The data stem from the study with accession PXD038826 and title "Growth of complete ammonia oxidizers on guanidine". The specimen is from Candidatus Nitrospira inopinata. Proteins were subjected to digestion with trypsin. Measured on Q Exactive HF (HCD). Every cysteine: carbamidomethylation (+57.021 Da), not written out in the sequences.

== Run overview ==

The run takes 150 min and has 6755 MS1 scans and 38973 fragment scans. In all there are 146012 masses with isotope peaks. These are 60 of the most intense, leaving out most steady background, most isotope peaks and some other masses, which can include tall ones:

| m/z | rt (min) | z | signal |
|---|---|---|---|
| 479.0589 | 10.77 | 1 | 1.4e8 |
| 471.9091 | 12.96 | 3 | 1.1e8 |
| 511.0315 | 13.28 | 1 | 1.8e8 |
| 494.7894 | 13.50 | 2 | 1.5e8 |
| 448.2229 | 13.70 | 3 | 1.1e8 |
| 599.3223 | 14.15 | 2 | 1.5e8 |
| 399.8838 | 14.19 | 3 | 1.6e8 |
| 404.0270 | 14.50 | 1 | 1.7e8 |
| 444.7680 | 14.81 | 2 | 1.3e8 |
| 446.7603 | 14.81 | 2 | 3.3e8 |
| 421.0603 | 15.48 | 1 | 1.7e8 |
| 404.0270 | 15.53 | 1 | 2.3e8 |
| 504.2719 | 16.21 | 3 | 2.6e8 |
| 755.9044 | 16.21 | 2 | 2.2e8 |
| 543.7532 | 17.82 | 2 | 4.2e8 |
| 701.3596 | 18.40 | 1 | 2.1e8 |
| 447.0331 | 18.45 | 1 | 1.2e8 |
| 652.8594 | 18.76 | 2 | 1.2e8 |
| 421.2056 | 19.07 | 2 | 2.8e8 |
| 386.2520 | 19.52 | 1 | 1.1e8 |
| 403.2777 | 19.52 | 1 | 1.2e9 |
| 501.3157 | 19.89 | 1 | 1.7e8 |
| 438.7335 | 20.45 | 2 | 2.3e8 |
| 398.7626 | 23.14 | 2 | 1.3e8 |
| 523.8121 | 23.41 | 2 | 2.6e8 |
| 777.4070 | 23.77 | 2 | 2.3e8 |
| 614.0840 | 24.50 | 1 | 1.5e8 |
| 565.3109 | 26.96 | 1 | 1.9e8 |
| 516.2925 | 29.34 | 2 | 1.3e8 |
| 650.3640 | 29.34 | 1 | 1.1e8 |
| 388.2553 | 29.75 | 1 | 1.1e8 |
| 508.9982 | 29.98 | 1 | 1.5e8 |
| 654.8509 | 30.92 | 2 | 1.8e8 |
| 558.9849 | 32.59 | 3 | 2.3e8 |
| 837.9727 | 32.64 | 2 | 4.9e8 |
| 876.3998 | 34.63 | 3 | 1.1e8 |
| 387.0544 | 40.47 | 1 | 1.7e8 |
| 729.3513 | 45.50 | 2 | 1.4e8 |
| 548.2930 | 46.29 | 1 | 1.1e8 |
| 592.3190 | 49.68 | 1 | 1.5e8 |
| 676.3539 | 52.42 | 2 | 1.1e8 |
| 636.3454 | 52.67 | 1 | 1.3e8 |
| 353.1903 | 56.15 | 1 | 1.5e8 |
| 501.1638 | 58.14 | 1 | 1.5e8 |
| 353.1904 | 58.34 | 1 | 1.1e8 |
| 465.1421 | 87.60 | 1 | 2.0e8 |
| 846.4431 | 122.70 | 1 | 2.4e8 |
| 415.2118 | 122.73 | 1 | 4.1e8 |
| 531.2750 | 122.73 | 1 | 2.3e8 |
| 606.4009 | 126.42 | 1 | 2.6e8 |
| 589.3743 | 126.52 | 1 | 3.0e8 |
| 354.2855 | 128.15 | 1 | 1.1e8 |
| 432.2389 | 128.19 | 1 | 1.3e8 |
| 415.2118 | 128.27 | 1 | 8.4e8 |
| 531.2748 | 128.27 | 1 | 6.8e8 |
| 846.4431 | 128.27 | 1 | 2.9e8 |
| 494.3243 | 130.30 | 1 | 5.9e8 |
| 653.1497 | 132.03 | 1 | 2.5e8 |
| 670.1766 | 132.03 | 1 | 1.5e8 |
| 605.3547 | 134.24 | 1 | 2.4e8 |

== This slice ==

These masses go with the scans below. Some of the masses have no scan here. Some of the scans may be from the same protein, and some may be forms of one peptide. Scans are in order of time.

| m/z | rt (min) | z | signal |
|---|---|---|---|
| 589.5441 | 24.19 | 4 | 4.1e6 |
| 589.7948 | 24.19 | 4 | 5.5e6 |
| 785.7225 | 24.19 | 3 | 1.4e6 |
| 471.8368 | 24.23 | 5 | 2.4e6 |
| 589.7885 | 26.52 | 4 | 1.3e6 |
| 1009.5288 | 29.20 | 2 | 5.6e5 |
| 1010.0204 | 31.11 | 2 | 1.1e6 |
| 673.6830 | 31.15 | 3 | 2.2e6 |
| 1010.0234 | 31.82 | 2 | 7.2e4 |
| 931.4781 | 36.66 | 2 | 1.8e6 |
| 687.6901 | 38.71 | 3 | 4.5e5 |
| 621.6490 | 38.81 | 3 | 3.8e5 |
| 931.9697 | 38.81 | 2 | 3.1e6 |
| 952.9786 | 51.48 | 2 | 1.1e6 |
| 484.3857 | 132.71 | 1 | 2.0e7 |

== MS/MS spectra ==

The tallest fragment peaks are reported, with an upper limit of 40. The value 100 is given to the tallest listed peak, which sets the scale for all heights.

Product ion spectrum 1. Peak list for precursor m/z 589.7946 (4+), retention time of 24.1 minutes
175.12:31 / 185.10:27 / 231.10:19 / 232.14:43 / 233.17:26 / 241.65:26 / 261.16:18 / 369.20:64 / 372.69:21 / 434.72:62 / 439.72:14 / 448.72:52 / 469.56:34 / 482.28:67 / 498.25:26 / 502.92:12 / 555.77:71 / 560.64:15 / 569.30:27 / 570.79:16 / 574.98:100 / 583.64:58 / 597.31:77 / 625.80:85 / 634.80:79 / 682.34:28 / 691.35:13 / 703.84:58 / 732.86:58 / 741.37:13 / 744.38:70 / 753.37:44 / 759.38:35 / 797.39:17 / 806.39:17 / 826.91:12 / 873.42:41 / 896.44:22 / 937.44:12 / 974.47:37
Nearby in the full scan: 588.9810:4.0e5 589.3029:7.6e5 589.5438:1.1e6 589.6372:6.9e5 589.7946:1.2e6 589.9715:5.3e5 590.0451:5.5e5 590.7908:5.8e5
Peptide: INRNSSSHVDASLTEFDLHGR at M+1, 99%
Peaks accounted for: 175.12 y1, 185.10 y3++, 231.10 int(TE), 232.14 y2, 241.65 y4++, 369.20 y3, 372.69 y6++, 439.72 b8-H2O++, 448.72 b8++, 482.28 y4, 498.25 b9++, 555.77 b10++, 597.31 y5, 625.80 b12-H2O++, 634.80 b12++, 682.34 b13-H2O++, 691.35 b13++, 732.86 b14-H2O++, 741.37 b7-H2O, 744.38 y6, 759.38 b7, 797.39 b15-H2O++, 806.39 b15++, 873.42 y7, 896.44 b8, 937.44 b17++, 974.47 y8

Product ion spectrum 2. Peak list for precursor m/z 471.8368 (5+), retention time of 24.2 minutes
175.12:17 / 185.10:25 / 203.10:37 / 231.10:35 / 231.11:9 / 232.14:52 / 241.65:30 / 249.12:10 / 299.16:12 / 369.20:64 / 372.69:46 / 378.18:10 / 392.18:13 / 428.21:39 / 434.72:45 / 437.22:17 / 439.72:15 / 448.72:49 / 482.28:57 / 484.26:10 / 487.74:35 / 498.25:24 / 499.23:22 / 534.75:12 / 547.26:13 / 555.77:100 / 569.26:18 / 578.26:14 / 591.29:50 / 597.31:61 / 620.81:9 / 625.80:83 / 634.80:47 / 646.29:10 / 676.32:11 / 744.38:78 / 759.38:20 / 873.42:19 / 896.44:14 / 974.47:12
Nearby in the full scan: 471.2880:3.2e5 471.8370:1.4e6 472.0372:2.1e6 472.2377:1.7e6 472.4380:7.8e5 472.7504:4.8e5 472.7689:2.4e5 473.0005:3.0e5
Peptide: INRNSSSHVDASLTEFDLHGR, 99%
Peaks accounted for: 175.12 y1, 185.10 y3++, 203.10 int(TE-CO), 231.10 int(TE), 232.14 y2, 241.65 y4++, 299.16 y5++, 369.20 y3, 372.69 y6++, 428.21 y7-H2O++, 437.22 y7++, 439.72 b8-H2O++, 448.72 b8++, 482.28 y4, 487.74 y8++, 498.25 b9++, 547.26 b10-NH3++, 555.77 b10++, 591.29 b11++, 597.31 y5, 625.80 b12-H2O++, 634.80 b12++, 744.38 y6, 759.38 b7, 873.42 y7, 896.44 b8, 974.47 y8

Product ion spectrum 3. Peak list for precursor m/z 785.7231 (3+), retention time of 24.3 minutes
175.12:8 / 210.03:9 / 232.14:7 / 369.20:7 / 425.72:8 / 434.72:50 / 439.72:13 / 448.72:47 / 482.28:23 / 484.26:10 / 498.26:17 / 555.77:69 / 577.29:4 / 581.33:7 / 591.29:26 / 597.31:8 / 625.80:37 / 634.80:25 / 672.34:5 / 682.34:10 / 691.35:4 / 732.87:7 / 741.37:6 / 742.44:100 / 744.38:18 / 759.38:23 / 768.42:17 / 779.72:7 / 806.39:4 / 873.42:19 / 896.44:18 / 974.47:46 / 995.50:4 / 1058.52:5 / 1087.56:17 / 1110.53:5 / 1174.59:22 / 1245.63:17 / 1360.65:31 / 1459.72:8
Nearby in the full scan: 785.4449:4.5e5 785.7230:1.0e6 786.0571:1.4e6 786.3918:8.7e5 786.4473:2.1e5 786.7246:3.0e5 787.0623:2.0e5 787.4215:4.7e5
The same neutral mass as scan 2, at another charge and at about the same time. Shared peaks include scan 2's y1, y2, y3, y4, y5, y6, y7 and y8.
Peptide: INRNSSSHVDASLTEFDLHGR, 99%
Peaks accounted for: 175.12 y1, 232.14 y2, 369.20 y3, 439.72 b8-H2O++, 448.72 b8++, 482.28 y4, 498.26 b9++, 555.77 b10++, 591.29 b11++, 597.31 y5, 625.80 b12-H2O++, 634.80 b12++, 672.34 b6, 682.34 b13-H2O++, 691.35 b13++, 732.87 b14-H2O++, 741.37 b7-H2O, 744.38 y6, 759.38 b7, 779.72 prec-H2O+++, 806.39 b15++, 873.42 y7, 896.44 b8, 974.47 y8, 995.50 b9, 1087.56 y9, 1110.53 b10, 1174.59 y10, 1245.63 y11, 1360.65 y12, 1459.72 y13

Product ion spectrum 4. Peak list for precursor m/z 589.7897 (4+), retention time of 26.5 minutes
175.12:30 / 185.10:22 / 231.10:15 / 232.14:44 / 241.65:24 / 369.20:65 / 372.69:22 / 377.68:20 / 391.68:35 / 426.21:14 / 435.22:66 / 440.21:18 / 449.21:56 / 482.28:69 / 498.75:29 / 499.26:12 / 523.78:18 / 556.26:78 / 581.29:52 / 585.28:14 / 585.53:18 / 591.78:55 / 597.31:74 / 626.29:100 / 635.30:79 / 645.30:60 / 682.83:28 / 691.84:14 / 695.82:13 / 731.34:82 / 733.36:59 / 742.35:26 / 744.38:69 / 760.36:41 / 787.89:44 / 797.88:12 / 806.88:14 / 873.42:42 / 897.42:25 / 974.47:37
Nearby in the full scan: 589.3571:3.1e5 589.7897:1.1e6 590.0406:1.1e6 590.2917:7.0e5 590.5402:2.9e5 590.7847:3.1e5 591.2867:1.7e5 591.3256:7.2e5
Relative to scan 2, the neutral mass is about 0.98 Da heavier. Shared peaks include scan 2's y3++, y4, y4++, y5, y6, y6++, y7 and y8. Moved by the same mass, divided by the ion's charge: scan 2's b7 to 760.36, b8 to 897.42, b8++ to 449.21, b9++ to 498.75, b10++ to 556.26.
Peptide: INRN[Deamidated]SSSHVDASLTEFDLHGR, 55%; or IN[Deamidated]RNSSSHVDASLTEFDLHGR, 40%
Peaks accounted for, taking the likeliest candidate: 175.12 y1, 185.10 y3++, 231.10 int(TE), 232.14 y2, 241.65 y4++, 369.20 y3, 372.69 y6++, 440.21 b8-H2O++, 449.21 b8++, 482.28 y4, 498.75 b9++, 499.26 b4, 556.26 b10++, 585.28 prec-H2O++++, 585.53 prec-NH3++++, 591.78 b11++, 597.31 y5, 626.29 b12-H2O++, 635.30 b12++, 682.83 b13-H2O++, 691.84 b13++, 733.36 b14-H2O++, 744.38 y6, 760.36 b7, 797.88 b15-H2O++, 806.88 b15++, 873.42 y7, 897.42 b8, 974.47 y8

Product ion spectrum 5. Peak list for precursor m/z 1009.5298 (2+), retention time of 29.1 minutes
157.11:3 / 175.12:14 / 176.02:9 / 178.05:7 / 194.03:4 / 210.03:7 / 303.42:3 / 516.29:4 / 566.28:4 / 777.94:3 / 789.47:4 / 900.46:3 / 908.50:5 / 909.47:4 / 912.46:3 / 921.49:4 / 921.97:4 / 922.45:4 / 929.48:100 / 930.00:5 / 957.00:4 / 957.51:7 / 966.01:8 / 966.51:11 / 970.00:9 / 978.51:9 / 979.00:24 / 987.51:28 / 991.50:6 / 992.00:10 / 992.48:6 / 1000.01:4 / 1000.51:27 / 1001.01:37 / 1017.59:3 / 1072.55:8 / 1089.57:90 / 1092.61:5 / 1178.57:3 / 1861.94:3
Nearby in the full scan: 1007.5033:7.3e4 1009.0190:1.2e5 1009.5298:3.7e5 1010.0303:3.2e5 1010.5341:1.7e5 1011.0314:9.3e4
Peptide: RAYTIAIANDPSGNGAITGR, 60%; or another sequence or form, 40%
Peaks accounted for: 157.11 y1-H2O, 175.12 y1, 789.47 b7, 912.46 y10-NH3, 929.48 y10, 957.51 b9-NH3, 1000.51 prec-H2O++, 1001.01 prec-NH3++, 1072.55 b10-NH3, 1089.57 b10, 1861.94 y19

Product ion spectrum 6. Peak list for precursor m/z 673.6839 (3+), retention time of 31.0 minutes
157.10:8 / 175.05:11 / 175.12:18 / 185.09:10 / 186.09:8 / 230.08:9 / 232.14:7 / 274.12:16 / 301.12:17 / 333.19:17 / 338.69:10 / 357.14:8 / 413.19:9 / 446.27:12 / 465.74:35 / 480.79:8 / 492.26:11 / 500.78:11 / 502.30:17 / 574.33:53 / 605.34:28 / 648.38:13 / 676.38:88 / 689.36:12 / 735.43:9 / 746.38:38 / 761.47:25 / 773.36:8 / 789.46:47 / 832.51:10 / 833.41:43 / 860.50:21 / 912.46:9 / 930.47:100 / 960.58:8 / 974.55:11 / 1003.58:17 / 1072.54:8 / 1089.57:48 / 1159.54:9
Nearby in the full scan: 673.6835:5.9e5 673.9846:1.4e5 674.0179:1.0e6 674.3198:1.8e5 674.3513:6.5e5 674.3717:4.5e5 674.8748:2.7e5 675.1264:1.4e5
Peptide: RAYTIAIANDPSGN[Deamidated]GAITGR, 99%
Peaks accounted for: 157.10 int(PS-CO), 175.12 y1, 185.09 int(PS), 186.09 int(AN), 230.08 int(ND), 232.14 y2, 301.12 int(AND), 333.19 y3, 338.69 b6++, 357.14 int(DPSG), 446.27 y4, 465.74 y10++, 492.26 b4, 574.33 y6, 605.34 b5, 648.38 a6, 676.38 b6, 689.36 y7, 746.38 y8, 761.47 a7, 789.46 b7, 832.51 a8, 833.41 y9, 860.50 b8, 912.46 y10-H2O, 930.47 y10, 974.55 b9, 1072.54 b10-NH3, 1089.57 b10, 1159.54 y12

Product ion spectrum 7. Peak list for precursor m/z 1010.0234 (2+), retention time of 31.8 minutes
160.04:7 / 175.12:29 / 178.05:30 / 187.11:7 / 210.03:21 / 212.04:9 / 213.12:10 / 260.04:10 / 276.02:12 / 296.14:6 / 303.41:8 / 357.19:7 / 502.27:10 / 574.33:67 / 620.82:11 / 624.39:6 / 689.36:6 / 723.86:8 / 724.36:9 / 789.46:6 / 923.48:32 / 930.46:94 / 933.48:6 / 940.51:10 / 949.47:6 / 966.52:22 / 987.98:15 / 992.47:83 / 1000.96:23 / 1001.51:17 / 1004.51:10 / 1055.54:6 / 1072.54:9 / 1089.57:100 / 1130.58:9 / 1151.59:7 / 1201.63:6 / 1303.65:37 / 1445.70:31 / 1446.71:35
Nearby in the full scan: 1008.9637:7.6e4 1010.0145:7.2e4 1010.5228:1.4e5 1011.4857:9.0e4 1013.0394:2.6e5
The same neutral mass as scan 6, at another charge. Recurring here: scan 6's b7, b10, y1, y6, y7 and y10.
Peptide: RAYTIAIANDPSGN[Deamidated]GAITGR, 90%
Peaks accounted for: 175.12 y1, 574.33 y6, 689.36 y7, 789.46 b7, 930.46 y10, 1001.51 prec-NH3++, 1072.54 b10-NH3, 1089.57 b10, 1445.70 b14, 1446.71 b14 13C

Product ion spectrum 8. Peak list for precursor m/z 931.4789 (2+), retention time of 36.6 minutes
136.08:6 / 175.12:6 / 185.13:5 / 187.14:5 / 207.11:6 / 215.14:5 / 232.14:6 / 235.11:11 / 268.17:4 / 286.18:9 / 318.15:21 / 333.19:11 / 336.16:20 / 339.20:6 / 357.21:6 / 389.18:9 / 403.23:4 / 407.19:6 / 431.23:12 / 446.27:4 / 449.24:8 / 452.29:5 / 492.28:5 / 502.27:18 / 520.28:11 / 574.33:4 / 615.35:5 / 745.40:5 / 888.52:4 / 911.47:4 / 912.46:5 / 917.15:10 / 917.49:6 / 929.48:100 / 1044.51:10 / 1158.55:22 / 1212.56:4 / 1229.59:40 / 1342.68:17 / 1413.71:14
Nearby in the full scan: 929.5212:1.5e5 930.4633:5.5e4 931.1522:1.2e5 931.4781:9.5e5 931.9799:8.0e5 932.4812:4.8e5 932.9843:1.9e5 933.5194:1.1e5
Relative to scan 6, the neutral mass is about 157.09 Da lighter. The peaks in common include that scan's y1, y2, y3, y4 and y6.
Peptide: AYTIAIANDPSGNGAITGR, 99%
Peaks accounted for: 136.08 imm(Y), 175.12 y1, 185.13 int(IA), 187.14 int(TI-CO), 207.11 a2, 215.14 int(TI), 232.14 y2, 235.11 b2, 268.17 int(TIA-H2O), 286.18 int(TIA), 318.15 b3-H2O, 333.19 y3, 336.16 b3, 431.23 b4-H2O, 446.27 y4, 449.24 b4, 492.28 a5, 502.27 b5-H2O, 520.28 b5, 574.33 y6, 615.35 b6-H2O, 745.40 y8, 911.47 y10-H2O, 912.46 y10-NH3, 929.48 y10, 1044.51 y11, 1158.55 y12, 1212.56 y13-NH3, 1229.59 y13, 1342.68 y14, 1413.71 y15

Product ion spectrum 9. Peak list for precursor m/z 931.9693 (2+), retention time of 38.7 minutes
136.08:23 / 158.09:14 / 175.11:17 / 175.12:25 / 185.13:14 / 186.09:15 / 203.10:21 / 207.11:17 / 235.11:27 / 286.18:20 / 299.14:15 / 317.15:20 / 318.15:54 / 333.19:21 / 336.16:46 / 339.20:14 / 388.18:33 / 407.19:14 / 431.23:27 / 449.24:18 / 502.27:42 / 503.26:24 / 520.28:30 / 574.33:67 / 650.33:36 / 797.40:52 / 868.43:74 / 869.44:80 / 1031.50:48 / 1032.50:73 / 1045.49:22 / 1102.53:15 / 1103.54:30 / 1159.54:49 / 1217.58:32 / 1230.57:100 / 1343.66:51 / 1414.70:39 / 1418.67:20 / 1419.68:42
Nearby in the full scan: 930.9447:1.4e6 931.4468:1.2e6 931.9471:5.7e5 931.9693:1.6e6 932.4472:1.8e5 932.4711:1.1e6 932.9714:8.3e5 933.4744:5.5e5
Relative to scan 8, this peptide measures about 0.98 Da heavier. Recurring here: that scan's b2, b3, b4, b5, y1, y3 and y6. Moved by the same mass: that scan's y11 to 1045.49, y12 to 1159.54, y13 to 1230.57, y14 to 1343.66, y15 to 1414.70.
Peptide: AYTIAIANDPSGN[Deamidated]GAITGR, 95%
Peaks accounted for: 136.08 imm(Y), 158.09 y1-NH3, 175.12 y1, 185.13 int(IA), 186.09 int(AN), 207.11 a2, 235.11 b2, 286.18 int(TIA), 318.15 b3-H2O, 333.19 y3, 336.16 b3, 431.23 b4-H2O, 449.24 b4, 502.27 b5-H2O, 520.28 b5, 574.33 y6, 1045.49 y11, 1159.54 y12, 1230.57 y13, 1343.66 y14, 1414.70 y15

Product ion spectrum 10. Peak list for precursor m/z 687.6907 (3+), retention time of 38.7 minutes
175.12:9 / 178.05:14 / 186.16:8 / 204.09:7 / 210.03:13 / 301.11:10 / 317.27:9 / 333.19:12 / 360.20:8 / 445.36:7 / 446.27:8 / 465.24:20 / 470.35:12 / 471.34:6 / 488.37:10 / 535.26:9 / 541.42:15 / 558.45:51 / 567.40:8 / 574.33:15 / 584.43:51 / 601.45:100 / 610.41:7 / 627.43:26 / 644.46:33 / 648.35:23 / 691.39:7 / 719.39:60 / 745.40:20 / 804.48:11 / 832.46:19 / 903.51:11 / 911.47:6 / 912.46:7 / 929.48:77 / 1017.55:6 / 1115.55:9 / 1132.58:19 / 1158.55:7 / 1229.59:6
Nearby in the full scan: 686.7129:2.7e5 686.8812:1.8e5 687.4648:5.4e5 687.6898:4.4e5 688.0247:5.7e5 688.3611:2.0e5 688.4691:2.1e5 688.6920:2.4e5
Compared with scan 6, this peptide measures about 42.02 Da heavier. Recurring here: scan 6's y1, y3, y4 and y6.
Peptide: [Carbamyl]-RAYTIAIANDPSGNGAITGR, 70%; or another sequence or form, 30%
Peaks accounted for: 175.12 y1, 301.11 int(AND), 333.19 y3, 360.20 b6++, 446.27 y4, 465.24 y10++, 535.26 b4, 574.33 y6, 648.35 b5, 691.39 a6, 719.39 b6, 745.40 y8, 804.48 a7, 832.46 b7, 903.51 b8, 911.47 y10-H2O, 912.46 y10-NH3, 929.48 y10, 1017.55 b9, 1115.55 b10-NH3, 1132.58 b10, 1158.55 y12, 1229.59 y13

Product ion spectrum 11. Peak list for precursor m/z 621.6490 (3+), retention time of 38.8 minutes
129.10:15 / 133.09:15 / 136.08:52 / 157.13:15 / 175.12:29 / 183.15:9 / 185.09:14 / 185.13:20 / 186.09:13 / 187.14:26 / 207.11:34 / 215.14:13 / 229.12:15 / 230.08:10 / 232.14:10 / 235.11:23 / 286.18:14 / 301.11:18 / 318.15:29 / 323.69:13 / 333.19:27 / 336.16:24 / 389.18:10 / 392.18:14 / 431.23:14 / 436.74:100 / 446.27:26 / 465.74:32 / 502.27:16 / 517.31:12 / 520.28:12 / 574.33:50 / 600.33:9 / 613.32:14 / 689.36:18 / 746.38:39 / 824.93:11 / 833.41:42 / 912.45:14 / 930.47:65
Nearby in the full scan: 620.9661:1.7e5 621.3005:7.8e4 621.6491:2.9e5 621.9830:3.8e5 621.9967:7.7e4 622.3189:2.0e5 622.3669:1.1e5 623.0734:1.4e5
Same neutral mass as scan 9, in a different charge state and at about the same time. The peaks in common include that scan's b2, b3, b5, y1, y3 and y6.
Peptide: AYTIAIANDPSGN[Deamidated]GAITGR, 99%
Peaks accounted for: 136.08 imm(Y), 157.13 int(IA-CO), 175.12 y1, 185.09 int(PS), 185.13 int(IA), 186.09 int(AN), 187.14 int(TI-CO), 207.11 a2, 215.14 int(TI), 230.08 int(ND), 232.14 y2, 235.11 b2, 286.18 int(TIA), 301.11 int(AND), 318.15 b3-H2O, 333.19 y3, 336.16 b3, 431.23 b4-H2O, 446.27 y4, 465.74 y10++, 502.27 b5-H2O, 517.31 y5, 520.28 b5, 574.33 y6, 689.36 y7, 746.38 y8, 833.41 y9, 912.45 y10-H2O, 930.47 y10

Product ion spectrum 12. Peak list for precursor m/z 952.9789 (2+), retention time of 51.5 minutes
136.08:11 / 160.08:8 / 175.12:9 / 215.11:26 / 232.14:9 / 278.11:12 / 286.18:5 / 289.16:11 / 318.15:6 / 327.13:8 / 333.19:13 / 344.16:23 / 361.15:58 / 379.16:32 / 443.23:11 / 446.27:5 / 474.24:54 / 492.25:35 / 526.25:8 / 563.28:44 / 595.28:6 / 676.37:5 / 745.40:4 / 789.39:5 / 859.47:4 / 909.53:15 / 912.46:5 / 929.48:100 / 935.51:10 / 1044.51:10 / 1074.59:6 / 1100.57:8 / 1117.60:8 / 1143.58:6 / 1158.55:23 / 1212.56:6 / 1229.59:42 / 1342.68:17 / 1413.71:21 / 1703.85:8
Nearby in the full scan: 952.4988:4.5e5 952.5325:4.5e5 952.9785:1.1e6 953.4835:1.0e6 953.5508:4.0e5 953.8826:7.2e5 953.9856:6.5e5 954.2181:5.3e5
Compared with scan 8, the neutral mass is about 43.00 Da heavier. The peaks in common include scan 8's y4, y8, y10, y11, y12, y13, y14 and y15. Shifted by that mass: scan 8's b2 to 278.11, b3 to 379.16, b4 to 492.25, b5 to 563.28.
Peptide: [Carbamyl]-AYTIAIANDPSGNGAITGR, 90%
Peaks accounted for: 136.08 imm(Y), 175.12 y1, 215.11 y2-NH3, 232.14 y2, 278.11 b2, 286.18 int(TIA), 327.13 int(NDP), 333.19 y3, 361.15 b3-H2O, 379.16 b3, 446.27 y4, 474.24 b4-H2O, 492.25 b4, 563.28 b5, 676.37 b6, 745.40 y8, 912.46 y10-NH3, 929.48 y10, 1044.51 y11, 1158.55 y12, 1212.56 y13-NH3, 1229.59 y13, 1342.68 y14, 1413.71 y15

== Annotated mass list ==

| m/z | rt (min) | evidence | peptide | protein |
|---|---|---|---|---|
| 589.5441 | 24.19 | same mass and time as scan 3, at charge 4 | INRNSSSHVDASLTEFDLHGR | Uncharacterized protein (A0A0S4KS99) |
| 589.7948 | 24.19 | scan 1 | INRNSSSHVDASLTEFDLHGR at M+1 | Uncharacterized protein (A0A0S4KS99) |
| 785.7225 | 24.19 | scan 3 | INRNSSSHVDASLTEFDLHGR | Uncharacterized protein (A0A0S4KS99) |
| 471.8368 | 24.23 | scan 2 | INRNSSSHVDASLTEFDLHGR | Uncharacterized protein (A0A0S4KS99) |
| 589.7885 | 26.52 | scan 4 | INRN[Deamidated]SSSHVDASLTEFDLHGR (site uncertain) | Uncharacterized protein (A0A0S4KS99) |
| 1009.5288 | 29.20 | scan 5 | RAYTIAIANDPSGNGAITGR (uncertain) | Uncharacterized protein (A0A0S4KS99), if the peptide is right |
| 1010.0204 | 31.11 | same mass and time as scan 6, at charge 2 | RAYTIAIANDPSGN[Deamidated]GAITGR | Uncharacterized protein (A0A0S4KS99) |
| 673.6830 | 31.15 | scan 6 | RAYTIAIANDPSGN[Deamidated]GAITGR | Uncharacterized protein (A0A0S4KS99) |
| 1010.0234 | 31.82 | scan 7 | RAYTIAIANDPSGN[Deamidated]GAITGR | Uncharacterized protein (A0A0S4KS99) |
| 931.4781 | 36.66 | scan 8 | AYTIAIANDPSGNGAITGR | Uncharacterized protein (A0A0S4KS99) |
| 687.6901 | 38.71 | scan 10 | [Carbamyl]-RAYTIAIANDPSGNGAITGR (uncertain) | Uncharacterized protein (A0A0S4KS99), if the peptide is right |
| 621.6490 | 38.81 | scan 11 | AYTIAIANDPSGN[Deamidated]GAITGR | Uncharacterized protein (A0A0S4KS99) |
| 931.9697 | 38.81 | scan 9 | AYTIAIANDPSGN[Deamidated]GAITGR | Uncharacterized protein (A0A0S4KS99) |
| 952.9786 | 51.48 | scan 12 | [Carbamyl]-AYTIAIANDPSGNGAITGR | Uncharacterized protein (A0A0S4KS99) |
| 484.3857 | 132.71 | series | likely an ethoxylated polymer, in a series 44.026 Da apart in neutral mass | - |

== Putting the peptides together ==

- Scans 1, 2, 3, 4, 6, 7, 8, 9, 11 and 12: 3 peptides of Uncharacterized protein (NITINOP_1648, A0A0S4KS99, Candidatus Nitrospira). These scans cover residues 76-116 of its 211 residues. Scans 5 and 10 may belong here too.